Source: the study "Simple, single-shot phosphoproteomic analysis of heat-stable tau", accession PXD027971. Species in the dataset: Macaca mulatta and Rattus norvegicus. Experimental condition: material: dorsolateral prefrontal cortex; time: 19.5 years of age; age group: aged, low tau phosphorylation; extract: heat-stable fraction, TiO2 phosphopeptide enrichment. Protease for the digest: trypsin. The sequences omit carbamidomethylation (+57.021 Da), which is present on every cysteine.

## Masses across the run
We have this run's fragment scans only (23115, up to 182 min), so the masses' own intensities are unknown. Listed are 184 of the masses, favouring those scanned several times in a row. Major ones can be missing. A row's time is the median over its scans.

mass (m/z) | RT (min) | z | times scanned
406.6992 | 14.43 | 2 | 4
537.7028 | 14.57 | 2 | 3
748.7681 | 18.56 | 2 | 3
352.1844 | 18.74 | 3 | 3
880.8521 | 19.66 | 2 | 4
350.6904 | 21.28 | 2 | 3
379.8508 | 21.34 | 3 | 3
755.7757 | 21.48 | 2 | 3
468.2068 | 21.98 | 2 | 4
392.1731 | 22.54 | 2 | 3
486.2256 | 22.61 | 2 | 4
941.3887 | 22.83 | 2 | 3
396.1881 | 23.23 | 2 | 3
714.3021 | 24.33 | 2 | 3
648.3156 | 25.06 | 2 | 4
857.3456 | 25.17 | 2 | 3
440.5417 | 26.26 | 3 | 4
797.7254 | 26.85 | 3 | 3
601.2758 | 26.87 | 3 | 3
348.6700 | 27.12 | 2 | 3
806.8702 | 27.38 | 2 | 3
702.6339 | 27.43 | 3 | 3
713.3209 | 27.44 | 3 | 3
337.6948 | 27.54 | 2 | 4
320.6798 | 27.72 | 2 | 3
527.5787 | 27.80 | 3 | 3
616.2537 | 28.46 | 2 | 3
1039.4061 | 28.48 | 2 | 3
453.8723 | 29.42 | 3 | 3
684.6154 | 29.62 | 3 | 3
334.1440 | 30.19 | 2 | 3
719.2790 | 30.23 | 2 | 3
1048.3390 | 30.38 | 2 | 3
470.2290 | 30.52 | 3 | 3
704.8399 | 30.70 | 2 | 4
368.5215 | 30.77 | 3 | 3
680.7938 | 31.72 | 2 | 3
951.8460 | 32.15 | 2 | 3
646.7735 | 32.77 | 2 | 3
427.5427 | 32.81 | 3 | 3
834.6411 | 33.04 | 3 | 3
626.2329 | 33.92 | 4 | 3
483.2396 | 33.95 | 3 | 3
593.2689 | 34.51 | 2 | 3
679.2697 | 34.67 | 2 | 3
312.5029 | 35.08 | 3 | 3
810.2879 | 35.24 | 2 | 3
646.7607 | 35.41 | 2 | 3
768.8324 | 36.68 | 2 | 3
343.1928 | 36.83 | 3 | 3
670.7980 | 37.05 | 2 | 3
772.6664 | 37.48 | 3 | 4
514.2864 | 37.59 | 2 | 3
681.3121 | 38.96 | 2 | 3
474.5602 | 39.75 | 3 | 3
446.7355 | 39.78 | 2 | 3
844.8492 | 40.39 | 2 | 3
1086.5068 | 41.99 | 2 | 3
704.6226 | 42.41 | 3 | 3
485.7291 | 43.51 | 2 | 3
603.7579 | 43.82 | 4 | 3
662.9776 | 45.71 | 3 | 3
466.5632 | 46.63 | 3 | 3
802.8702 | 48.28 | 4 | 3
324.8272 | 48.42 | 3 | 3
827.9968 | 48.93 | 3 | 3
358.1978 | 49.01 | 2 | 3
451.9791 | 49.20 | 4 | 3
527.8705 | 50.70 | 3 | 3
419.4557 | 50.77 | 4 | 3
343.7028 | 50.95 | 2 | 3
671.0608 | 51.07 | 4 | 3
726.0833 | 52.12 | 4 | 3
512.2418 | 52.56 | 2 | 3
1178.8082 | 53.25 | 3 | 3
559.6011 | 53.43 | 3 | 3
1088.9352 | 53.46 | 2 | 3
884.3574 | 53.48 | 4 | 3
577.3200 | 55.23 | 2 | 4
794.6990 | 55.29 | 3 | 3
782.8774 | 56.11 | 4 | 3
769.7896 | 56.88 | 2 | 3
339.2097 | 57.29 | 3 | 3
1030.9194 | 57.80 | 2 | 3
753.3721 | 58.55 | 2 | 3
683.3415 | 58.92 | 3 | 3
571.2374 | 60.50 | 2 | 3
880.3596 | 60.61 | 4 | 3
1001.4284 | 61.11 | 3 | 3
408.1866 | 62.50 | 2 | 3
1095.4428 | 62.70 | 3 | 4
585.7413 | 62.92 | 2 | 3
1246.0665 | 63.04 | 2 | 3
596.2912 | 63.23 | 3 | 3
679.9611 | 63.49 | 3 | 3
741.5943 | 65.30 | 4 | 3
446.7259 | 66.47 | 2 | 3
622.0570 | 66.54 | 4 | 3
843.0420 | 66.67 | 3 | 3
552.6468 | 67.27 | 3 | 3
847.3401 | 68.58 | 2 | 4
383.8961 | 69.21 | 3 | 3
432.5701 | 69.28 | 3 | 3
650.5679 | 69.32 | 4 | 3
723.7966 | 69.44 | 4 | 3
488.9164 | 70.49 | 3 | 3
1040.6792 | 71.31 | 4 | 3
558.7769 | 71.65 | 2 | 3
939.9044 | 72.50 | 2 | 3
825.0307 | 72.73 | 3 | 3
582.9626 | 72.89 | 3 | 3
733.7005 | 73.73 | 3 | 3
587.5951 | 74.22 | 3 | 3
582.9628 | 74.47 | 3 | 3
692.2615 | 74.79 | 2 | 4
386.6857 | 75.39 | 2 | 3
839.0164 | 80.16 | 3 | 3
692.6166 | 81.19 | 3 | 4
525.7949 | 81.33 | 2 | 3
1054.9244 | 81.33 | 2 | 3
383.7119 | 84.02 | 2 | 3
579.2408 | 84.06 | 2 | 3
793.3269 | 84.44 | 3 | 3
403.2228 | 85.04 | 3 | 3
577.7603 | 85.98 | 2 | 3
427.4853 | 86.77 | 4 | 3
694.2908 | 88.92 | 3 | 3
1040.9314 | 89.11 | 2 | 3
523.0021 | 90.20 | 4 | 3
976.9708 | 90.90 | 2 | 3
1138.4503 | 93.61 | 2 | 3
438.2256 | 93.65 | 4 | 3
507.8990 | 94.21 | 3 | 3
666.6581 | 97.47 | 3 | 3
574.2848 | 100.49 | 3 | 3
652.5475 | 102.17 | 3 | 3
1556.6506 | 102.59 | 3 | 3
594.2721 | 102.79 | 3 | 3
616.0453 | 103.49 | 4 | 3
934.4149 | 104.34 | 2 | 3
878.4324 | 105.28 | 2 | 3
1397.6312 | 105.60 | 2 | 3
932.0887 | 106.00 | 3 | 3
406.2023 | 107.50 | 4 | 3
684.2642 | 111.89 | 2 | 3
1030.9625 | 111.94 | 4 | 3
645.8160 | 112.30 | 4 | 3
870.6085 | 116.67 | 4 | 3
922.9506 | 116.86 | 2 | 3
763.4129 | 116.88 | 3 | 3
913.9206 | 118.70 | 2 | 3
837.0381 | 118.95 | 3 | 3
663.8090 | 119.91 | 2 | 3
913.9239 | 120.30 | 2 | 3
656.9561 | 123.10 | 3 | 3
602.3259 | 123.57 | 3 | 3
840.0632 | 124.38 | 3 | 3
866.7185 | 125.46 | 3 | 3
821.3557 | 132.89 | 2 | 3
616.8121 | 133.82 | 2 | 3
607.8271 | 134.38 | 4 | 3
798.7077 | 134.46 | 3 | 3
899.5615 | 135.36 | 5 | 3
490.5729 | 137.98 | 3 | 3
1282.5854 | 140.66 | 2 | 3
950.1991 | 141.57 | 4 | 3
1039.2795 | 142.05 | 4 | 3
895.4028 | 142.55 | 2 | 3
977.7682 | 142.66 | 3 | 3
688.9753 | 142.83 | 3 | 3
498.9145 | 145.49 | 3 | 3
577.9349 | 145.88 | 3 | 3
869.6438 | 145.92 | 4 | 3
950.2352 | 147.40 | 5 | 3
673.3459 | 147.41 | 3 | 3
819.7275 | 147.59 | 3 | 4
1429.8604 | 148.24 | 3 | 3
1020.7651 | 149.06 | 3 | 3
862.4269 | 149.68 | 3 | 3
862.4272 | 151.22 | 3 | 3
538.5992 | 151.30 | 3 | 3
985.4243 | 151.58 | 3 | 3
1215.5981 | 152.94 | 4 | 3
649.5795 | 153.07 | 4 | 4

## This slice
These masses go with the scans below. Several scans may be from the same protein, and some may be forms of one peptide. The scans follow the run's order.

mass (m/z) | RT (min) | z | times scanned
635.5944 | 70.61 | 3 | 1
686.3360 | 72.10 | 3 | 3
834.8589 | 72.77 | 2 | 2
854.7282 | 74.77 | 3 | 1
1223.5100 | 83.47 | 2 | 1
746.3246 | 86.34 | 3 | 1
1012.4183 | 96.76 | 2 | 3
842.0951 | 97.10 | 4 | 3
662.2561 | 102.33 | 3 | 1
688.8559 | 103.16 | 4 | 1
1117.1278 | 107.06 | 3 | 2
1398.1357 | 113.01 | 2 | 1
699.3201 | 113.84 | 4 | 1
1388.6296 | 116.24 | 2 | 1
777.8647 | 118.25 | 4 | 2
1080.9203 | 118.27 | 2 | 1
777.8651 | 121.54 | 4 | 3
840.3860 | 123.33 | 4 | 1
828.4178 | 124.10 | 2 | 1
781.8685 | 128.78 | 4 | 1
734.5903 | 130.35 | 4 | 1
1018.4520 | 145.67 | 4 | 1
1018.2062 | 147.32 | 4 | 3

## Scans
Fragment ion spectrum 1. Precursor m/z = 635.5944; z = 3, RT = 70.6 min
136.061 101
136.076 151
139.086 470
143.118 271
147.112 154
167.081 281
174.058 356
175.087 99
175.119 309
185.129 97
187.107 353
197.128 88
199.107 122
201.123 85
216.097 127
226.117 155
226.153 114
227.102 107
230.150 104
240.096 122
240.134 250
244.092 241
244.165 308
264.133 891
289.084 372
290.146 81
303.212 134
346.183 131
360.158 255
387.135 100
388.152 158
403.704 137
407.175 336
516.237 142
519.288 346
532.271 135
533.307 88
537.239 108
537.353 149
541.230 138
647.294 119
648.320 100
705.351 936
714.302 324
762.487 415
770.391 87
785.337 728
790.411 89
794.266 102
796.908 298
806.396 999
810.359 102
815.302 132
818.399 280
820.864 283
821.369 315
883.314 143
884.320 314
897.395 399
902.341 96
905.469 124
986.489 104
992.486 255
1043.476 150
Identified fragments:
| m/z | ion |
|---|---|
| 167.081 | b2-H3PO4 |
| 175.119 | y1 |
| 264.133 | b3-H3PO4 |
| 303.212 | y2 |
| 387.135 | PCE internal |
| 403.704 | y7^2 |
| 519.288 | y4 |
| 648.320 | y5 |
| 705.351 | y6 |
| 806.396 | y7 |
| 815.302 | b7-H3PO4 |
| 820.864 | y14^2 |
| 821.369 | y14^2 13C |
| 902.341 | b8-H3PO4 |
| 905.469 | y8 |
| 992.486 | y9 |
Suggested sequence: S(+79.97)PPCEDFSVTGESEKR (confidence 0.99)

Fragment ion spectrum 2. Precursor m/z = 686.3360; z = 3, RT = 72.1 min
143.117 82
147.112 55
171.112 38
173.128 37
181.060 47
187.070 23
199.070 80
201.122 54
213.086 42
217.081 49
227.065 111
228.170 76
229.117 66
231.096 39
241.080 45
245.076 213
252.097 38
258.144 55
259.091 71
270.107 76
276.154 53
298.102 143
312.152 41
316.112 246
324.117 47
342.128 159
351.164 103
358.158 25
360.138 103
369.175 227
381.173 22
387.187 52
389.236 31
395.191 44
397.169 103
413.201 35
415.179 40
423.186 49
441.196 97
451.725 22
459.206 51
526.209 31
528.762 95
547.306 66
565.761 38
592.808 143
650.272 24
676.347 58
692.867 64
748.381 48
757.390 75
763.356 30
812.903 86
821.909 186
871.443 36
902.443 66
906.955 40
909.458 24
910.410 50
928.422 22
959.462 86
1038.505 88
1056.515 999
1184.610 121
Identified fragments:
| m/z | ion |
|---|---|
| 143.117 | AV-CO internal |
| 147.112 | y1 |
| 171.112 | AV internal |
| 173.128 | TV-CO internal |
| 187.070 | DA internal |
| 201.122 | TV internal |
| 213.086 | ET-H2O internal |
| 217.081 | a2 |
| 227.065 | b2-H2O |
| 228.170 | VK internal |
| 229.117 | VE internal |
| 231.096 | ET internal |
| 241.080 | EE-H2O internal |
| 245.076 | b2 |
| 258.144 | y2-H2O |
| 259.091 | EE internal |
| 276.154 | y2 |
| 298.102 | b3-H2O |
| 316.112 | b3 |
| 342.128 | EET-H2O internal |
| 358.158 | VEE internal |
| 360.138 | EET internal |
| 381.173 | PGPE internal |
| 387.187 | a4 |
| 389.236 | y3 |
| 397.169 | b4-H2O |
| 415.179 | b4 |
| 451.725 | y8^2 |
| 459.206 | VEET internal |
| 526.209 | b5-H2O |
| 528.762 | y10^2 |
| 547.306 | y5 |
| 592.808 | y11^2 |
| 676.347 | y6 |
| 692.867 | y13^2 |
| 748.381 | y14-H2O^2 |
| 757.390 | y14^2 |
| 812.903 | y15-H2O^2 |
| 821.909 | y15^2 |
| 871.443 | y16^2 |
| 902.443 | y8 |
| 906.955 | y17^2 |
| 959.462 | y9 |
| 1038.505 | y10-H2O |
| 1056.515 | y10 |
| 1184.610 | y11 |
Suggested sequence: EDAVEETVKPGPEEGTLEK (confidence 0.99)

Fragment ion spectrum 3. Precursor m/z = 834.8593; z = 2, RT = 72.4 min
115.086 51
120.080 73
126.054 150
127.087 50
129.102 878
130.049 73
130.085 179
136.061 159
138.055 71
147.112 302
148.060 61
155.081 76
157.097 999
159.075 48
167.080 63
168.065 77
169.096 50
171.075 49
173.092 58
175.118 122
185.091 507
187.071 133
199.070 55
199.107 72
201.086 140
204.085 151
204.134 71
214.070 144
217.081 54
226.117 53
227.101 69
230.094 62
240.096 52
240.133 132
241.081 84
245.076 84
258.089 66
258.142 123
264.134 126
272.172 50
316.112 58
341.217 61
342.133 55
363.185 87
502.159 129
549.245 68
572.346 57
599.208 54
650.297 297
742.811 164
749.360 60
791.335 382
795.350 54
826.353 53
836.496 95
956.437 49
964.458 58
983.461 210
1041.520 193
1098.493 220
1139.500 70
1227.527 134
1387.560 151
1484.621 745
Identified fragments:
| m/z | ion |
|---|---|
| 120.080 | imm F |
| 129.102 | y1-H2O |
| 130.085 | y1-NH3 |
| 147.112 | y1 |
| 157.097 | a2 |
| 159.075 | TG internal |
| 167.080 | b2-H2O |
| 185.091 | b2 |
| 187.071 | GE internal |
| 199.070 | ES-H2O internal |
| 217.081 | ES internal |
| 230.094 | PC-CO internal |
| 245.076 | ED internal |
| 258.089 | PC internal |
| 258.142 | y2-H2O |
| 264.134 | b3-H2O |
| 363.185 | y3 |
| 502.159 | PCED internal |
| 549.245 | y5 |
| 599.208 | PPCED internal |
| 650.297 | y6 |
| 742.811 | y13^2 |
| 749.360 | y7 |
| 791.335 | y14^2 |
| 983.461 | y9 |
| 1098.493 | y10 |
| 1227.527 | y11 |
| 1387.560 | y12 |
| 1484.621 | y13 |
Suggested sequence: SPPCEDFSVTGESEK (confidence 0.99)

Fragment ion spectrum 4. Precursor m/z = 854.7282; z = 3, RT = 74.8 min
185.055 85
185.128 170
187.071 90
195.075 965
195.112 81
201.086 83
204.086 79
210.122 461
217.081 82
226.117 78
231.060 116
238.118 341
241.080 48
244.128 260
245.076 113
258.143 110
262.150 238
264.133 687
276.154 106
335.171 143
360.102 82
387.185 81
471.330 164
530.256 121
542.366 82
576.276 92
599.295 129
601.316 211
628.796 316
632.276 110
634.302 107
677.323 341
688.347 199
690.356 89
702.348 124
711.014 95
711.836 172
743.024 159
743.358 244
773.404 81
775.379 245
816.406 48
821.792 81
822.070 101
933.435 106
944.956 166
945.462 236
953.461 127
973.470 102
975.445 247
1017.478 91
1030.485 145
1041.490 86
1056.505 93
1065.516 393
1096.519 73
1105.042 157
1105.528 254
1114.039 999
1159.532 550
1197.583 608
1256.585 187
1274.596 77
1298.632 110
Identified fragments:
| m/z | ion |
|---|---|
| 195.112 | PP internal |
| 238.118 | b3-H3PO4 |
| 258.143 | y2-H2O |
| 276.154 | y2 |
| 335.171 | b4-H3PO4 |
| 387.185 | y3-H2O |
| 576.276 | b7-H3PO4 |
| 599.295 | y10^2 |
| 601.316 | y5 |
| 634.302 | b14-H3PO4^2 |
| 688.347 | y6 |
| 743.024 | y21^3 |
| 743.358 | y21^3 13C |
| 775.379 | y22^3 |
| 816.406 | y7 |
| 822.070 | p-H3PO4^3 |
| 944.956 | y17^2 |
| 945.462 | y17^2 13C |
| 953.461 | y8 |
| 973.470 | y18^2 |
| 1056.505 | y20-H2O^2 |
| 1065.516 | y20^2 |
| 1105.042 | y21-H2O^2 |
| 1105.528 | y21-NH3^2 |
| 1114.039 | y21^2 |
| 1159.532 | b23-H3PO4^2 |
| 1197.583 | y10 |
| 1298.632 | y11 |
Suggested sequence: AS(+79.97)PPPSGPPSATHTPFHQSPVEEK (confidence 0.98)

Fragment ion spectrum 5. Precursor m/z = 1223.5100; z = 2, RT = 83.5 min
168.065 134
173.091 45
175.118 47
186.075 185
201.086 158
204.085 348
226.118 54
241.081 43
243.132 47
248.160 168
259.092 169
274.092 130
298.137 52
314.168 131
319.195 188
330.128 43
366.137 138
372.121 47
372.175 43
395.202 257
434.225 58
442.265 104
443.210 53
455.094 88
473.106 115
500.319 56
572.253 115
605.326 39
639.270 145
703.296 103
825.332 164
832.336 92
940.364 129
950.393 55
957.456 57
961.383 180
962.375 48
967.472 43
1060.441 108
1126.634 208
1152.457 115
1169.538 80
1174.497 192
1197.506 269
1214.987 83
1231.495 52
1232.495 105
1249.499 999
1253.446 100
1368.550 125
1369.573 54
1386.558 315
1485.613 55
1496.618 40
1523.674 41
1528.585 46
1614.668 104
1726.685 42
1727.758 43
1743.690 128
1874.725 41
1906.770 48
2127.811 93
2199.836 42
Identified fragments:
| m/z | ion |
|---|---|
| 173.091 | a2 |
| 201.086 | b2 |
| 241.081 | EE-H2O internal |
| 243.132 | EL internal |
| 248.160 | y2 |
| 259.092 | EE internal |
| 314.168 | b3 |
| 319.195 | y3 |
| 372.175 | ELE internal |
| 434.225 | y4 |
| 443.210 | b4 |
| 572.253 | b5 |
| 703.296 | b6 |
| 832.336 | b7 |
| 950.393 | y8 |
| 961.383 | b8 |
| 1060.441 | b9 |
| 1152.457 | y10 |
| 1197.506 | b10 |
| 1214.987 | p-NH3^2 |
| 1231.495 | y11-H2O |
| 1232.495 | y11-NH3 |
| 1249.499 | y11 |
| 1368.550 | y12-H2O |
| 1386.558 | y12 |
| 1485.613 | y13 |
| 1496.618 | b13 |
| 1614.668 | y14 |
| 1726.685 | y15-NH3 |
| 1743.690 | y15 |
| 1874.725 | y16 |
| 2127.811 | b18 |
Suggested sequence: AELEEMEEVHPSDEEEEDATK (confidence 0.99)

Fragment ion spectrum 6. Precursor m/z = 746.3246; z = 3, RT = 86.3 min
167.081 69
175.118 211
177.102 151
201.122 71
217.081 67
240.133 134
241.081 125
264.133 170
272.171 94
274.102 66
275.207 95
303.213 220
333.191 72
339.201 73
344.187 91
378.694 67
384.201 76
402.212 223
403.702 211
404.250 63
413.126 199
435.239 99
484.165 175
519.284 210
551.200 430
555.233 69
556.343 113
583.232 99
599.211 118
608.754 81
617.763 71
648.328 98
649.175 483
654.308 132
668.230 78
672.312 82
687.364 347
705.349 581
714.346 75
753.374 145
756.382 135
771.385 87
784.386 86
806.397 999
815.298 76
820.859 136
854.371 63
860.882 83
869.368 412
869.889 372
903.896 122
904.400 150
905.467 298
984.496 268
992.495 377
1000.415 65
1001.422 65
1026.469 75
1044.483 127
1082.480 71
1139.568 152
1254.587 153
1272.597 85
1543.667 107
Against scan 1, the neutral mass is about 332.19 Da heavier. The peaks in common include scan 1's y4, y5, y6, y7, y7^2, y8, y9 and y14^2.
Identified fragments:
| m/z | ion |
|---|---|
| 175.118 | y1 |
| 177.102 | a2 |
| 201.122 | VT internal |
| 217.081 | ES internal |
| 274.102 | GES internal |
| 303.213 | y2 |
| 333.191 | b3 |
| 402.212 | b4-H3PO4 |
| 403.702 | y7^2 |
| 519.284 | y4 |
| 599.211 | PPCED internal |
| 617.763 | b11-H3PO4^2 |
| 648.328 | y5 |
| 705.349 | y6 |
| 806.397 | y7 |
| 820.859 | y14^2 |
| 854.371 | b16-H3PO4^2 |
| 860.882 | y15-NH3^2 |
| 903.896 | y16-H3PO4^2 |
| 904.400 | y16-H3PO4^2 13C |
| 905.467 | y8 |
| 992.495 | y9 |
| 1000.415 | b9-H3PO4 |
| 1001.422 | b9-H3PO4 13C |
| 1139.568 | y10 |
| 1254.587 | y11 |
| 1543.667 | y13 |
Suggested sequence: GFKS(+79.97)PPCEDFSVTGESEKR (confidence 0.99)

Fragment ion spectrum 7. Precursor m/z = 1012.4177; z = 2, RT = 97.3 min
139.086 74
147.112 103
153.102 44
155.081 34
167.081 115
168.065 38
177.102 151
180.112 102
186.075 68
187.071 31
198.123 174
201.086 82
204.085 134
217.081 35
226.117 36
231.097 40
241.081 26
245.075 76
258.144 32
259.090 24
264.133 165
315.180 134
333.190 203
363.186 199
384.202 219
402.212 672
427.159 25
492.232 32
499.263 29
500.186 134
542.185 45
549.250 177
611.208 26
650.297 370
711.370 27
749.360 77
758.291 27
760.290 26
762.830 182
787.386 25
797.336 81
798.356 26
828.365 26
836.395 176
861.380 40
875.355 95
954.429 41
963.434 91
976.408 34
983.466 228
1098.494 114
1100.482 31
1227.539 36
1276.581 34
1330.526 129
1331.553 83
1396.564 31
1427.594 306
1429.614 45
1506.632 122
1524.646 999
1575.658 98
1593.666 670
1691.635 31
Relative to scan 3, the neutral mass is about 355.12 Da heavier. The peaks in common include scan 3's y1, y3, y5, y6, y7, y9, y10 and y11.
Identified fragments:
| m/z | ion |
|---|---|
| 147.112 | y1 |
| 258.144 | y2-H2O |
| 363.186 | y3 |
| 492.232 | y4 |
| 549.250 | y5 |
| 650.297 | y6 |
| 749.360 | y7 |
| 758.291 | b13-NH3^2 |
| 828.365 | b7-H3PO4 |
| 836.395 | y8 |
| 963.434 | p-H3PO4^2 |
| 983.466 | y9 |
| 1098.494 | y10 |
| 1227.539 | y11 |
Suggested sequence: FKS(+79.97)PPCEDFSVTGESEK (confidence 0.99)

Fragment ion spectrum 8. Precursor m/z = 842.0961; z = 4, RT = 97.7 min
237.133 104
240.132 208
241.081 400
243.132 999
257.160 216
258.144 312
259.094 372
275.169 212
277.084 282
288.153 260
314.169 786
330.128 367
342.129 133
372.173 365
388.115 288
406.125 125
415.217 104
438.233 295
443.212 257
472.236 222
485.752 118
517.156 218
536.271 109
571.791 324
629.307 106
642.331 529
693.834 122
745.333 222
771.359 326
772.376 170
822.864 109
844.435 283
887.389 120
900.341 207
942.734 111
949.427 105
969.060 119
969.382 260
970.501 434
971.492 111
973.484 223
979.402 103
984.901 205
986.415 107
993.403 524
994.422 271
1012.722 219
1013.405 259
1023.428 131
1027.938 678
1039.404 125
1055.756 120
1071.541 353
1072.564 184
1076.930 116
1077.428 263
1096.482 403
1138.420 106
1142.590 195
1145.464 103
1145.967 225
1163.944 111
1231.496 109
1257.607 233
Identified fragments:
| m/z | ion |
|---|---|
| 237.133 | VH internal |
| 241.081 | EE-H2O internal |
| 243.132 | EL internal |
| 257.160 | y2-H2O |
| 258.144 | y2-NH3 |
| 259.094 | EE internal |
| 275.169 | y2 |
| 277.084 | EM(+15.99) internal |
| 314.169 | b3 |
| 372.173 | ELE internal |
| 388.115 | EEM(+15.99)-H2O internal |
| 406.125 | EEM(+15.99) internal |
| 415.217 | a4 |
| 438.233 | y3 |
| 443.212 | b4 |
| 485.752 | y8^2 |
| 536.271 | y9^2 |
| 571.791 | y10^2 |
| 629.307 | y11^2 |
| 642.331 | y5 |
| 693.834 | y12^2 |
| 771.359 | y6 |
| 822.864 | y14^2 |
| 887.389 | y15^2 |
| 970.501 | y8 |
| 979.402 | y17-H3PO4^2 |
| 1027.938 | y18-H3PO4^2 |
| 1055.756 | y26^3 |
| 1071.541 | y9 |
| 1076.930 | y18^2 |
| 1077.428 | y18^2 13C |
| 1096.482 | y19-H3PO4^2 |
| 1142.590 | y10 |
| 1145.464 | y19^2 |
| 1145.967 | y19^2 13C |
| 1257.607 | y11 |
Suggested sequence: AELEEM(+15.99)EEVHPS(+79.97)DEEEEDATKAEGFYQK (confidence 0.99)

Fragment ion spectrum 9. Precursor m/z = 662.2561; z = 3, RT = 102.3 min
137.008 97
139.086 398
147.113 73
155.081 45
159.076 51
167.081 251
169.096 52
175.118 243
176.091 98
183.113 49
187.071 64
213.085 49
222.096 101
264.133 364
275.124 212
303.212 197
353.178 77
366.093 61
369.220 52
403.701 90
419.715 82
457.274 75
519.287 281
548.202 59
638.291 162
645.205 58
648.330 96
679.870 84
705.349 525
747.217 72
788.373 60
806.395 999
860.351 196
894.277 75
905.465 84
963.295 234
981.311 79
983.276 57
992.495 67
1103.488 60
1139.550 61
Against scan 1, the neutral mass is about 79.99 Da heavier. Shared peaks include that scan's y1, y2, y4, y5, y6, y7, y7^2 and y8.
Identified fragments:
| m/z | ion |
|---|---|
| 159.076 | TG internal |
| 167.081 | b2-H3PO4 |
| 175.118 | y1 |
| 187.071 | GE internal |
| 264.133 | b3-H3PO4 |
| 303.212 | y2 |
| 353.178 | y6^2 |
| 403.701 | y7^2 |
| 519.287 | y4 |
| 648.330 | y5 |
| 705.349 | y6 |
| 806.395 | y7 |
| 905.465 | y8 |
Suggested sequence: S(+79.97)PPCEDFS(+79.97)VTGESEKR (confidence 0.90)

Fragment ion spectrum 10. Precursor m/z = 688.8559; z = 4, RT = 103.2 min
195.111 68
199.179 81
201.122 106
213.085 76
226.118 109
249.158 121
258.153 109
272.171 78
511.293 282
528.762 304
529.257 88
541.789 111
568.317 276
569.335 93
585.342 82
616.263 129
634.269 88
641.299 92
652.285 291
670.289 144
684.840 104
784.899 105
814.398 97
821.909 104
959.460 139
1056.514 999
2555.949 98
Compared with scan 2, this peptide measures about 695.41 Da heavier. The peaks in common include scan 2's y9, y10, y10^2 and y15^2.
Identified fragments:
| m/z | ion |
|---|---|
| 201.122 | TV internal |
| 258.153 | b2 |
| 511.293 | b5 |
| 528.762 | y10^2 |
| 568.317 | b6 |
| 684.840 | b13^2 |
| 784.899 | b15^2 |
| 821.909 | y15^2 |
| 959.460 | y9 |
| 1056.514 | y10 |
Suggested sequence: RTPGVGKEDAVEETVKPGPEEGTLEK (confidence 0.90)

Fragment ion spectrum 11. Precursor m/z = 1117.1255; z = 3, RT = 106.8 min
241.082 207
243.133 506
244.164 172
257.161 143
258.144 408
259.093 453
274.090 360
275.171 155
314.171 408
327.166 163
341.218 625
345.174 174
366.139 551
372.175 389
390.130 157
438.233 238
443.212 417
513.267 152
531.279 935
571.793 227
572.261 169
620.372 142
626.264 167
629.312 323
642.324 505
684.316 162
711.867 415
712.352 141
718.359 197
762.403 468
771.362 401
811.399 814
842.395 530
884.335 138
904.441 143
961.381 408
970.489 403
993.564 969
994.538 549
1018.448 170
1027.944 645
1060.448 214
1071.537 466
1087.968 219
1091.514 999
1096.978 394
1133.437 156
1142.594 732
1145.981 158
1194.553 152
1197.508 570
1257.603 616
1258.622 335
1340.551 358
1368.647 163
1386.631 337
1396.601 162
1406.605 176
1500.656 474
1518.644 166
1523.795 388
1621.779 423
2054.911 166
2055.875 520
Compared with scan 8, the neutral mass is about 16.00 Da lighter. Recurring here: scan 8's y5, y6, y8, y9, y10, y10^2, y11 and y11^2.
Identified fragments:
| m/z | ion |
|---|---|
| 257.161 | y2-H2O |
| 258.144 | y2-NH3 |
| 275.171 | y2 |
| 314.171 | b3 |
| 372.175 | ELE internal |
| 390.130 | EEM internal |
| 438.233 | y3 |
| 443.212 | b4 |
| 571.793 | y10^2 |
| 572.261 | b5 |
| 629.312 | y11^2 |
| 642.324 | y5 |
| 771.362 | y6 |
| 842.395 | y7 |
| 961.381 | b8 |
| 970.489 | y8 |
| 1027.944 | y18-H3PO4^2 |
| 1060.448 | b9 |
| 1071.537 | y9 |
| 1142.594 | y10 |
| 1197.508 | b10 |
| 1257.603 | y11 |
| 1340.551 | y23-H3PO4^2 |
| 1368.647 | y12-H2O |
| 1386.631 | y12 |
| 2054.911 | y18-H3PO4 |
Suggested sequence: AELEEMEEVHPS(+79.97)DEEEEDATKAEGFYQK (confidence 0.99)

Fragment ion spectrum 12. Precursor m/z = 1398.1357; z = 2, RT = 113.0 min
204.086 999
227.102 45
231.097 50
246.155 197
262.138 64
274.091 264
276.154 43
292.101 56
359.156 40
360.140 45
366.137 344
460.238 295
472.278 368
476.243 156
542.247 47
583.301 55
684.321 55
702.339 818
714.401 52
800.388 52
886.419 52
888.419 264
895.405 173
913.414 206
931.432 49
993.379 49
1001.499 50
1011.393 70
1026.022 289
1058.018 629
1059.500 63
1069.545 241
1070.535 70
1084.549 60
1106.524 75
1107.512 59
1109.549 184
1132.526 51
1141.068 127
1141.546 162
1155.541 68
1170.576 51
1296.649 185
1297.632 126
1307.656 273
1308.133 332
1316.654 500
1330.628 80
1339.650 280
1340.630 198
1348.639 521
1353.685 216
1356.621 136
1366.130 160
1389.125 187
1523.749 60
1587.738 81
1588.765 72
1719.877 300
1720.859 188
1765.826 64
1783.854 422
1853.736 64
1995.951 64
Identified fragments:
| m/z | ion |
|---|---|
| 246.155 | y2 |
| 360.140 | ETE internal |
| 476.243 | y4 |
| 684.321 | y6-H2O |
| 702.339 | y6 |
| 888.419 | y7 |
| 913.414 | b9-H3PO4 |
| 993.379 | b9-H2O |
| 1001.499 | y8 |
| 1011.393 | b9 |
| 1026.022 | y19-CH4SO^2 |
| 1058.018 | y19^2 |
| 1084.549 | y9-H2O |
| 1109.549 | b11-H3PO4 |
| 1132.526 | y20-H2O^2 |
| 1141.068 | y21-H3PO4^2 |
| 1296.649 | y11 |
| 1348.639 | p-H3PO4^2 |
| 1353.685 | y12 |
| 1389.125 | p-NH3^2 |
| 1523.749 | y14-CH4SO |
| 1587.738 | y14 |
| 1765.826 | y16-H2O |
| 1783.854 | y16 |
Suggested sequence: EAQSPS(+79.97)PPHPVSM(+15.99)GPPTLWPETEAR isolated at M+1 (confidence 0.75); or EAQS(+79.97)PSPPHPVSM(+15.99)GPPTLWPETEAR isolated at M+1 (confidence 0.15)

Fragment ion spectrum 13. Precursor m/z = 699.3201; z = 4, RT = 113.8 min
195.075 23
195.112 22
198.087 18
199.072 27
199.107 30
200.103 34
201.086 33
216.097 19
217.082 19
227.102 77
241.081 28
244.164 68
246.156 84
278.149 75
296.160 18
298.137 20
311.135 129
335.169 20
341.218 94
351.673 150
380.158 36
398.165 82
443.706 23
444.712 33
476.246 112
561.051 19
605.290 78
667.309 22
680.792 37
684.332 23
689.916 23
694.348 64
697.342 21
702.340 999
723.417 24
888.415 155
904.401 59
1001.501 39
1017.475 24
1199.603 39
Identified fragments:
| m/z | ion |
|---|---|
| 195.112 | PP internal |
| 198.087 | QS-H2O internal |
| 199.107 | PT internal |
| 200.103 | AQ internal |
| 201.086 | b2 |
| 216.097 | QS internal |
| 227.102 | PE internal |
| 246.156 | y2 |
| 278.149 | PPT-H2O internal |
| 296.160 | PPT internal |
| 311.135 | b3-H2O |
| 351.673 | y6^2 |
| 398.165 | b4-H2O |
| 444.712 | y7^2 |
| 476.246 | y4 |
| 605.290 | y5 |
| 684.332 | y6-H2O |
| 702.340 | y6 |
| 888.415 | y7 |
| 1001.501 | y8 |
| 1199.603 | y10 |
Suggested sequence: EAQSPS(+79.97)PPHPVSM(+15.99)GPPTLWPETEAR (confidence 0.40); or EAQS(+79.97)PSPPHPVSM(+15.99)GPPTLWPETEAR (confidence 0.35); or EAQSPSPPHPVS(+79.97)M(+15.99)GPPTLWPETEAR (confidence 0.10)

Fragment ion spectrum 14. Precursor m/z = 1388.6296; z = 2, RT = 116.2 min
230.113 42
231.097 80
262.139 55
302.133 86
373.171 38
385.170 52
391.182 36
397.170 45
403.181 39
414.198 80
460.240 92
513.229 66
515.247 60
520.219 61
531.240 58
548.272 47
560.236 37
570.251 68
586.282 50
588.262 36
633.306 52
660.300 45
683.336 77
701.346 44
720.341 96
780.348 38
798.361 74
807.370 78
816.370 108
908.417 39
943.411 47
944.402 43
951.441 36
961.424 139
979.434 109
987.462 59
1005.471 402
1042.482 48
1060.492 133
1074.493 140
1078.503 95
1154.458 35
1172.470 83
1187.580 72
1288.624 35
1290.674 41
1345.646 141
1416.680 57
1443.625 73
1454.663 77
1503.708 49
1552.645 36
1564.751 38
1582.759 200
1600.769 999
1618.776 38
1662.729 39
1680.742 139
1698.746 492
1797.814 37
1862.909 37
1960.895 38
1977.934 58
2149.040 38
Identified fragments:
| m/z | ion |
|---|---|
| 230.113 | TQ internal |
| 231.097 | b2 |
| 262.139 | y2 |
| 302.133 | b3 |
| 373.171 | y3-H2O |
| 385.170 | b4-H2O |
| 391.182 | y3 |
| 403.181 | b4 |
| 414.198 | QGLD internal |
| 513.229 | b5-H2O |
| 520.219 | y4 |
| 531.240 | b5 |
| 570.251 | b6-H2O |
| 588.262 | b6 |
| 633.306 | y5 |
| 683.336 | b7-H2O |
| 701.346 | b7 |
| 720.341 | y6 |
| 798.361 | b8-H2O |
| 807.370 | y7 |
| 816.370 | b8 |
| 908.417 | y8 |
| 951.441 | a9 |
| 961.424 | b9-H2O |
| 979.434 | b9 |
| 987.462 | y9-H2O |
| 1005.471 | y9 |
| 1060.492 | b10-H2O |
| 1074.493 | y10-H3PO4 |
| 1078.503 | b10 |
| 1154.458 | y10-H2O |
| 1172.470 | y10 |
| 1187.580 | y11-H3PO4 |
| 1288.624 | y12-H3PO4 |
| 1345.646 | y13-H3PO4 |
| 1416.680 | y14-H3PO4 |
| 1443.625 | y13 |
| 1503.708 | y15-H3PO4 |
| 1600.769 | y16-H3PO4 |
| 1680.742 | y16-H2O |
| 1698.746 | y16 |
| 1797.814 | y17 |
| 1862.909 | y18-H3PO4 |
| 1960.895 | y18 |
| 1977.934 | y19-H3PO4 |
Suggested sequence: TEATQGLDYVPSAGTIS(+79.97)PTSSLEEDK (confidence 0.99)

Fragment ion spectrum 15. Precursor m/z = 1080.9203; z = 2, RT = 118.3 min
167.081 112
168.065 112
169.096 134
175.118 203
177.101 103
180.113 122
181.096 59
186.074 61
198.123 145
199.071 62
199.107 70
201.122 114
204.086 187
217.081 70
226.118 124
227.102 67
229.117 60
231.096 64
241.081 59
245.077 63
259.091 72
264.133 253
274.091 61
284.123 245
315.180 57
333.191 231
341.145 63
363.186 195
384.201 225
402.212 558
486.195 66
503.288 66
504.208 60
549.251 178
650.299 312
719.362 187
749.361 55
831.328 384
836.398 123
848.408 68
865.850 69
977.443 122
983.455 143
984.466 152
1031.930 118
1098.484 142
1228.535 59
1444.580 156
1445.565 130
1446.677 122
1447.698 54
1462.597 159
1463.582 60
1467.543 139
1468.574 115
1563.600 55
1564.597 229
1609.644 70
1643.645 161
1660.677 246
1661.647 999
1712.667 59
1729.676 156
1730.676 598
Relative to scan 7, the neutral mass is about 137.01 Da heavier. The peaks in common include scan 7's y3, y5, y6 and y7.
Identified fragments:
| m/z | ion |
|---|---|
| 177.101 | a2 |
| 199.071 | ES-H2O internal |
| 201.122 | VT internal |
| 217.081 | ES internal |
| 245.077 | ED internal |
| 315.180 | b3-H2O |
| 333.191 | b3 |
| 363.186 | y3 |
| 402.212 | b4-H3PO4 |
| 549.251 | y5 |
| 650.299 | y6 |
| 749.361 | y7 |
| 831.328 | y14^2 |
| 865.850 | y15-H3PO4^2 |
| 1031.930 | p-H3PO4^2 |
| 1467.543 | y12 |
| 1564.597 | y13 |
| 1643.645 | y14-H2O |
| 1661.647 | y14 |
| 1730.676 | y15-H3PO4 |
Suggested sequence: GFKS(+79.97)PPCEDFS(+79.97)VTGESEK (confidence 0.90)

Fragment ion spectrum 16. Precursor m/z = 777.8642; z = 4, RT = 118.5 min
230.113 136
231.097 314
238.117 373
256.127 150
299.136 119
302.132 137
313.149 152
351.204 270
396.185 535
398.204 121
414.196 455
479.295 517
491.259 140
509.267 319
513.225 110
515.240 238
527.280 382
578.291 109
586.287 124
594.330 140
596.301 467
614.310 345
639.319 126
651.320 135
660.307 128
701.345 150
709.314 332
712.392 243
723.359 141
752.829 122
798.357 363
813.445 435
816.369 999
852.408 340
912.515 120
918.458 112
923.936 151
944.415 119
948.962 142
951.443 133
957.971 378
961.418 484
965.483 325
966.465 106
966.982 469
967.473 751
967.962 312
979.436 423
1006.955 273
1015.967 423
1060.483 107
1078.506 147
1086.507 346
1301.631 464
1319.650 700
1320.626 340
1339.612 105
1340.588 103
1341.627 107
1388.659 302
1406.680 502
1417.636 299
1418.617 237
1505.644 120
Identified fragments:
| m/z | ion |
|---|---|
| 230.113 | TQ internal |
| 231.097 | b2 |
| 238.117 | PSA-H2O internal |
| 256.127 | PSA internal |
| 302.132 | b3 |
| 313.149 | PSAG internal |
| 351.204 | y3 |
| 414.196 | QGLD internal |
| 479.295 | y4 |
| 513.225 | b5-H2O |
| 527.280 | PSAGTI internal |
| 594.330 | y5 |
| 701.345 | b7 |
| 709.314 | y12^2 |
| 723.359 | y6 |
| 752.829 | y13^2 |
| 798.357 | b8-H2O |
| 816.369 | b8 |
| 852.408 | y7 |
| 918.458 | y18-H3PO4^2 |
| 923.936 | y17^2 |
| 951.443 | a9 |
| 961.418 | b9-H2O |
| 965.483 | y8 |
| 966.982 | y19-H3PO4^2 |
| 979.436 | b9 |
| 1006.955 | y19-H2O^2 |
| 1015.967 | y19^2 |
| 1060.483 | b10-H2O |
| 1078.506 | b10 |
| 1319.650 | y12-H3PO4 |
| 1406.680 | y13-H3PO4 |
| 1417.636 | y12 |
Suggested sequence: TEATQGLDYVPSAGTISPTSS(+79.97)LEEDKGFK (confidence 0.40); or TEATQGLDYVPSAGTISPTS(+79.97)SLEEDKGFK (confidence 0.35); or TEATQGLDYVPSAGTISPT(+79.97)SSLEEDKGFK (confidence 0.20)

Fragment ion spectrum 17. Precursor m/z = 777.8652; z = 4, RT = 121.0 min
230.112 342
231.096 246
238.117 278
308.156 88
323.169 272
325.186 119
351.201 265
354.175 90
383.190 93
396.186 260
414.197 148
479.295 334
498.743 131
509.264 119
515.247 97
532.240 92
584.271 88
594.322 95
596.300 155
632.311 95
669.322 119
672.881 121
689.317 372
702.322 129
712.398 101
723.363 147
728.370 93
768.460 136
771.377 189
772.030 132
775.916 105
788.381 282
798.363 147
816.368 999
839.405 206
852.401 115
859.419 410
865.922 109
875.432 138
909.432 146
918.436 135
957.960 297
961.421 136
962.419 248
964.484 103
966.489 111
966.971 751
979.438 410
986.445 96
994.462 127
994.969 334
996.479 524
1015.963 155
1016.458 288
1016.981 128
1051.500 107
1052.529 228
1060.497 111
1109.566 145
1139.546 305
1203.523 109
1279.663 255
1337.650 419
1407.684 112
Relative to scan 14, the neutral mass is about 332.19 Da heavier. Recurring here: scan 14's b2, b8 and b9. Shifted by that mass: that scan's y2 to 594.322 (y5 here), y3 to 723.363 (y6 here), y4 to 852.401 (y7 here), y6 to 1052.529 (y9 here), y7 to 1139.546 (y10 here).
Identified fragments:
| m/z | ion |
|---|---|
| 230.112 | TQ internal |
| 231.096 | b2 |
| 351.201 | y3 |
| 414.197 | QGLD internal |
| 479.295 | y4 |
| 594.322 | y5 |
| 669.322 | y12^2 |
| 723.363 | y6 |
| 798.363 | b8-H2O |
| 816.368 | b8 |
| 852.401 | y7 |
| 961.421 | b9-H2O |
| 966.971 | y19-H3PO4^2 |
| 979.438 | b9 |
| 1015.963 | y19^2 |
| 1016.458 | y19^2 13C |
| 1052.529 | y9 |
| 1060.497 | b10-H2O |
| 1139.546 | y10 |
| 1337.650 | y12 |
Suggested sequence: TEATQGLDYVPSAGTIS(+79.97)PTSSLEEDKGFK (confidence 0.70); or TEATQGLDYVPSAGT(+79.97)ISPTSSLEEDKGFK (confidence 0.15); or none of these (confidence 0.15)

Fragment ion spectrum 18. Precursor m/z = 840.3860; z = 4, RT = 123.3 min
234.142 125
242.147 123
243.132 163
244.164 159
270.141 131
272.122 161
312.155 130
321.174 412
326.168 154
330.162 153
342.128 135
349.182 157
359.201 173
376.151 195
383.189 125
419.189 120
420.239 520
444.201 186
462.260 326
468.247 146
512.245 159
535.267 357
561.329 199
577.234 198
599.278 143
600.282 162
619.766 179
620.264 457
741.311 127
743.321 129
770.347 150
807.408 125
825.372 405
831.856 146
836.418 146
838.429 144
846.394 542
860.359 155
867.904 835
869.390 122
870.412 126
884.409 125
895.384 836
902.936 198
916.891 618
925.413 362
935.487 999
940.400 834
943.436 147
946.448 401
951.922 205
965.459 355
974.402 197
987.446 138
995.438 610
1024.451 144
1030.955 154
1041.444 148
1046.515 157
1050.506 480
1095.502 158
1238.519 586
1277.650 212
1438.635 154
Identified fragments:
| m/z | ion |
|---|---|
| 234.142 | y2 |
| 321.174 | y3 |
| 326.168 | PEV internal |
| 342.128 | PED internal |
| 420.239 | y4 |
| 512.245 | b4 |
| 535.267 | y5 |
| 599.278 | b5 |
| 825.372 | b7 |
| 836.418 | y8 |
| 846.394 | y16-H3PO4^2 |
| 895.384 | y16^2 |
| 902.936 | y17-H3PO4^2 |
| 940.400 | b8 |
| 946.448 | y18-H3PO4^2 |
| 951.922 | y17^2 |
| 965.459 | y9 |
| 995.438 | y18^2 |
| 1041.444 | b9 |
| 1046.515 | y20-H3PO4^2 |
| 1095.502 | y20^2 |
| 1238.519 | b11-H2O |
| 1277.650 | y12 |
| 1438.635 | b13-H2O |
Suggested sequence: WPEVSPEDTQSLSLSEES(+79.97)PSKETSLDVSSK (confidence 0.80); or WPEVSPEDTQSLSLS(+79.97)EESPSKETSLDVSSK (confidence 0.05)
Probable second peptide in the scan: TDLNPDNLQGGDDLDPNYVLSSR, 3+, precursor 840.06. Ions: b3 330.162, y3 349.182, y4 462.260, y5 561.329, y7 838.429, y8 935.487, y9 1050.506

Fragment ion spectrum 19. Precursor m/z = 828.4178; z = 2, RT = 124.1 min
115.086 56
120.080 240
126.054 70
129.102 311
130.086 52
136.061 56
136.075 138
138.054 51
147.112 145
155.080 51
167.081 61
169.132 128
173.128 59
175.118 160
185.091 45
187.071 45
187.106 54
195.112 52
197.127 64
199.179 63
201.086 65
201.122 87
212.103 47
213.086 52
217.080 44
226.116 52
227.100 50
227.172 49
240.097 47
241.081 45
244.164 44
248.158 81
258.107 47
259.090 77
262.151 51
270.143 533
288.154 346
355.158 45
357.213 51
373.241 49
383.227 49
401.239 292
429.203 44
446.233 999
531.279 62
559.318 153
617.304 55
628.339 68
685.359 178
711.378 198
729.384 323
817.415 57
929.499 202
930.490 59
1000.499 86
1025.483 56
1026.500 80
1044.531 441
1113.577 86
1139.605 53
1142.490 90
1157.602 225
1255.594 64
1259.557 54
Identified fragments:
| m/z | ion |
|---|---|
| 167.081 | PS-H2O internal |
| 173.128 | SL-CO internal |
| 175.118 | y1 |
| 185.091 | PS internal |
| 199.179 | LL-CO internal |
| 201.122 | SL internal |
| 217.080 | DT internal |
| 227.172 | LL internal |
| 262.151 | y2 |
| 270.143 | b3-H2O |
| 288.154 | b3 |
| 373.241 | a4 |
| 383.227 | b4-H2O |
| 401.239 | b4 |
| 429.203 | y4-NH3 |
| 446.233 | y4 |
| 559.318 | y5 |
| 628.339 | y6-H3PO4 |
| 729.384 | y7-H3PO4 |
| 929.499 | y9-H3PO4 |
| 1044.531 | y10-H3PO4 |
| 1142.490 | y10 |
| 1157.602 | y11-H3PO4 |
| 1255.594 | y11 |
Suggested sequence: SSLLLDTVTS(+79.97)IPSSR (confidence 0.85); or SSLLLDTVT(+79.97)SIPSSR (confidence 0.10)

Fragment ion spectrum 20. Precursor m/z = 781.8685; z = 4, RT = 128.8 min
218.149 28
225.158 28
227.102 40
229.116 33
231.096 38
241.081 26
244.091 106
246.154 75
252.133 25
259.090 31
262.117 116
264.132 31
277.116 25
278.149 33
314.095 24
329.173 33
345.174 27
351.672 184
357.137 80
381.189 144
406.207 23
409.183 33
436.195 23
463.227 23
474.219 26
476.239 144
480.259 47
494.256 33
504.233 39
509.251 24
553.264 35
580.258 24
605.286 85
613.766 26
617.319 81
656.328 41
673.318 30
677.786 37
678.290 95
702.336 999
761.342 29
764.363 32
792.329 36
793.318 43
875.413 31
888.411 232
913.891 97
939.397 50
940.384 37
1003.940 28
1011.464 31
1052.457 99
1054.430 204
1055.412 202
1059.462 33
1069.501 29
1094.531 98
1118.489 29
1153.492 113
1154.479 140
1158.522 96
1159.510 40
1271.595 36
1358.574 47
Identified fragments:
| m/z | ion |
|---|---|
| 227.102 | PE internal |
| 231.096 | ET internal |
| 246.154 | y2 |
| 252.133 | GPP internal |
| 345.174 | b3 |
| 351.672 | y6^2 |
| 436.195 | y7-NH3^2 |
| 474.219 | b4 |
| 476.239 | y4 |
| 605.286 | y5 |
| 673.318 | b6 |
| 678.290 | b12^2 |
| 702.336 | y6 |
| 875.413 | y16-H2O^2 |
| 888.411 | y7 |
| 913.891 | b17^2 |
| 1052.457 | b20-H2O^2 |
Suggested sequence: SEKEAQS(+79.97)PSPPHPVSMGPPTLWPETEAR isolated at M+2 (confidence 0.40); or SEKEAQSPS(+79.97)PPHPVSMGPPTLWPETEAR isolated at M+2 (confidence 0.40); or SEKEAQSPSPPHPVS(+79.97)MGPPTLWPETEAR isolated at M+2 (confidence 0.10)

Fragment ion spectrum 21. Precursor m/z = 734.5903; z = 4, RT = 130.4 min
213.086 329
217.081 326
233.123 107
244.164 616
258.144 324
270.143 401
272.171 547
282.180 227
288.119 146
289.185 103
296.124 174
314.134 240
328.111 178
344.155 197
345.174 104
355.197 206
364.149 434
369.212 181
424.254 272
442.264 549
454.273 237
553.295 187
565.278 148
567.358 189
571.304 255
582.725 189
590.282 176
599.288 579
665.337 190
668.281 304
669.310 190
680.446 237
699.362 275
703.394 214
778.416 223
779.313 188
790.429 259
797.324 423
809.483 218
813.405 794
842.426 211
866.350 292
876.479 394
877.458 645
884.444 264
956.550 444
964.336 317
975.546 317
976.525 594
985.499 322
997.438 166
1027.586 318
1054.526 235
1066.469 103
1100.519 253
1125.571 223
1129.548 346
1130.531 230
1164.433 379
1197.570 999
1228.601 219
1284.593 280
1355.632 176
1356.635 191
Identified fragments:
| m/z | ion |
|---|---|
| 213.086 | PD internal |
| 217.081 | ES internal |
| 244.164 | y2 |
| 258.144 | SVA internal |
| 270.143 | b3-H3PO4 |
| 288.119 | AES internal |
| 296.124 | PDT-H2O internal |
| 314.134 | PDT internal |
| 328.111 | PDD internal |
| 345.174 | SVAS internal |
| 355.197 | VASP internal |
| 424.254 | y4-H2O |
| 442.264 | y4 |
| 553.295 | y5-H2O |
| 571.304 | y5 |
| 590.282 | y11-H2O^2 |
| 599.288 | y11^2 |
| 668.281 | b7-H3PO4 |
| 669.310 | y13-H2O^2 |
| 699.362 | y6 |
| 797.324 | b8-H3PO4 |
| 813.405 | y7 |
| 877.458 | y17^2 |
| 884.444 | y8 |
| 964.336 | b9-H2O |
| 985.499 | y9 |
| 997.438 | b10-H3PO4 |
| 1100.519 | y10 |
| 1164.433 | b11-H2O |
| 1197.570 | y11 |
| 1284.593 | y12 |
| 1355.632 | y13 |
| 1356.635 | y13 13C |
Suggested sequence: SLS(+79.97)PDDAESLSVLSVASPDTANQEPTPK (confidence 0.80); or S(+79.97)LSPDDAESLSVLSVASPDTANQEPTPK (confidence 0.15)

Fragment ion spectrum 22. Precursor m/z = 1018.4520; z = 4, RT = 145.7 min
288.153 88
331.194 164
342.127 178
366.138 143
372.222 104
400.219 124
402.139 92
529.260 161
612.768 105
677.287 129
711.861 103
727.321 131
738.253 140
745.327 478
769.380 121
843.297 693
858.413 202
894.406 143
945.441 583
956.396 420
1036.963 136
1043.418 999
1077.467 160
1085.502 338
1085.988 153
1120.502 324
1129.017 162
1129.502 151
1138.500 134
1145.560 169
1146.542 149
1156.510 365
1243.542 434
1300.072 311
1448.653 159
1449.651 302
Identified fragments:
| m/z | ion |
|---|---|
| 288.153 | SLS internal |
| 331.194 | y3 |
| 342.127 | PED internal |
| 400.219 | y4-H3PO4 |
| 402.139 | b4 |
| 529.260 | y5-H3PO4 |
| 677.287 | y12-H2O^2 |
| 727.321 | b7-H2O |
| 745.327 | b7 |
| 843.297 | y7 |
| 858.413 | y8-H3PO4 |
| 945.441 | y9-H3PO4 |
| 956.396 | y8 |
| 1043.418 | y9 |
| 1085.502 | b18^2 |
| 1120.502 | b19-NH3^2 |
| 1129.017 | b19^2 |
| 1138.500 | y10-H2O |
| 1145.560 | y11-H3PO4 |
| 1156.510 | y10 |
| 1243.542 | y11 |
| 1448.653 | b25-H2O^2 |
Suggested sequence: SPCGLTEQYLHTDRWPEVSPEDTQSLSLSEES(+79.97)PSK isolated at M+1 (confidence 0.85); or none of these (confidence 0.15)

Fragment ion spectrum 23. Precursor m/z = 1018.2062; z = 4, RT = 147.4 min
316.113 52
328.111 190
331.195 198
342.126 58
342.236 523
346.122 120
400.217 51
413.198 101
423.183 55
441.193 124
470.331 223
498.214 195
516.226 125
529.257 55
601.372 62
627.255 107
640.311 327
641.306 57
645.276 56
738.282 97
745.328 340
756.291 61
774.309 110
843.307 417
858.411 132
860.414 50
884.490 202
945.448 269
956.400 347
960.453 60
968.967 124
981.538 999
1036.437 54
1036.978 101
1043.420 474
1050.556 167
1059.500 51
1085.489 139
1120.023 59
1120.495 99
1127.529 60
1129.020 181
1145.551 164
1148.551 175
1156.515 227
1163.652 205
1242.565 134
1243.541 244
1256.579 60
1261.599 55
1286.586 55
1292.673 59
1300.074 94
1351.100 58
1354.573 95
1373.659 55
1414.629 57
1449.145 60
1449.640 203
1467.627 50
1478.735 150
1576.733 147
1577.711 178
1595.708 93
Identified fragments:
| m/z | ion |
|---|---|
| 328.111 | EDT-H2O internal |
| 331.195 | y3 |
| 342.126 | PED internal |
| 346.122 | EDT internal |
| 400.217 | y4-H3PO4 |
| 529.257 | y5-H3PO4 |
| 738.282 | y6-H2O |
| 745.328 | b7 |
| 756.291 | y6 |
| 843.307 | y7 |
| 858.411 | y8-H3PO4 |
| 945.448 | y9-H3PO4 |
| 956.400 | y8 |
| 1036.437 | b9 |
| 1043.420 | y9 |
| 1085.489 | b18^2 |
| 1120.023 | b19-H2O^2 |
| 1120.495 | b19-NH3^2 |
| 1129.020 | b19^2 |
| 1145.551 | y11-H3PO4 |
| 1148.551 | b30^3 |
| 1156.515 | y10 |
| 1242.565 | y32^3 |
| 1243.541 | y11 |
| 1286.586 | b11 |
| 1354.573 | y12-NH3 |
| 1449.145 | b25-NH3^2 |
Suggested sequence: SPCGLTEQYLHTDRWPEVSPEDTQSLSLSEES(+79.97)PSK (confidence 0.85); or none of these (confidence 0.15)

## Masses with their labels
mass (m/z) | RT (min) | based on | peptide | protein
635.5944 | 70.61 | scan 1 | S(+79.97)PPCEDFSVTGESEKR | Microtubule associated protein 1A (G7MX09)
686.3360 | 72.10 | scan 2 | EDAVEETVKPGPEEGTLEK | Microtubule associated protein 1A (G7MX09)
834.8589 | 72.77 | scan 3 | SPPCEDFSVTGESEK | Microtubule associated protein 1A (G7MX09)
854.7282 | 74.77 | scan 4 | AS(+79.97)PPPSGPPSATHTPFHQSPVEEK | Microtubule associated protein 1A (G7MX09)
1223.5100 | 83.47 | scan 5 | AELEEMEEVHPSDEEEEDATK | Microtubule associated protein 1A (G7MX09)
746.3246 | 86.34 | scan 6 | GFKS(+79.97)PPCEDFSVTGESEKR | Microtubule associated protein 1A (G7MX09)
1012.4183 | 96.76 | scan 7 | FKS(+79.97)PPCEDFSVTGESEK | Microtubule associated protein 1A (G7MX09)
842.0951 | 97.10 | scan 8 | AELEEM(+15.99)EEVHPS(+79.97)DEEEEDATKAEGFYQK | Microtubule associated protein 1A (G7MX09)
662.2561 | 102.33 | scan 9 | S(+79.97)PPCEDFS(+79.97)VTGESEKR | Microtubule associated protein 1A (G7MX09)
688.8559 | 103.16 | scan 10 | RTPGVGKEDAVEETVKPGPEEGTLEK | Microtubule associated protein 1A (G7MX09)
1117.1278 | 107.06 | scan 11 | AELEEMEEVHPS(+79.97)DEEEEDATKAEGFYQK | Microtubule associated protein 1A (G7MX09)
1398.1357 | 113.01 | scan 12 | EAQSPS(+79.97)PPHPVSM(+15.99)GPPTLWPETEAR isolated at M+1 (site uncertain) | a variant or close relative of Microtubule associated protein 1A (G7MX09)
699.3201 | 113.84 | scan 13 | EAQSPS(+79.97)PPHPVSM(+15.99)GPPTLWPETEAR (site uncertain) | a variant or close relative of Microtubule associated protein 1A (G7MX09)
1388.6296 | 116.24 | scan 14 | TEATQGLDYVPSAGTIS(+79.97)PTSSLEEDK | Microtubule associated protein 1A (G7MX09)
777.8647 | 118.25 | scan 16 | TEATQGLDYVPSAGTISPTSS(+79.97)LEEDKGFK (site uncertain) | Microtubule associated protein 1A (G7MX09)
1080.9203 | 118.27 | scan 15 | GFKS(+79.97)PPCEDFS(+79.97)VTGESEK | Microtubule associated protein 1A (G7MX09)
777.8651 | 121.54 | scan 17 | TEATQGLDYVPSAGTIS(+79.97)PTSSLEEDKGFK (site uncertain) | Microtubule associated protein 1A (G7MX09)
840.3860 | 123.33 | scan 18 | WPEVSPEDTQSLSLSEES(+79.97)PSKETSLDVSSK (site uncertain) | Microtubule associated protein 1A (G7MX09)
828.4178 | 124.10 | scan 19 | SSLLLDTVTS(+79.97)IPSSR (site uncertain) | Microtubule associated protein 1A (G7MX09)
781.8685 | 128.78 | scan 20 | SEKEAQS(+79.97)PSPPHPVSMGPPTLWPETEAR isolated at M+2 (site uncertain) | a variant or close relative of Microtubule associated protein 1A (G7MX09)
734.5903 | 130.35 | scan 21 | SLS(+79.97)PDDAESLSVLSVASPDTANQEPTPK (site uncertain) | Microtubule associated protein 1A (G7MX09)
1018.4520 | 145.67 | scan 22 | SPCGLTEQYLHTDRWPEVSPEDTQSLSLSEES(+79.97)PSK isolated at M+1 | Microtubule associated protein 1A (G7MX09)
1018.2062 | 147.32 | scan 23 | SPCGLTEQYLHTDRWPEVSPEDTQSLSLSEES(+79.97)PSK | Microtubule associated protein 1A (G7MX09)

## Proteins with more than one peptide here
- Scans 1, 2, 3, 4, 5, 6, 7, 8, 9, 10, 11, 12, 13, 14, 15, 16, 17, 18, 19, 20, 21, 22 and 23: 18 peptides of Microtubule associated protein 1A (EGK_17426, G7MX09) or of its close relatives.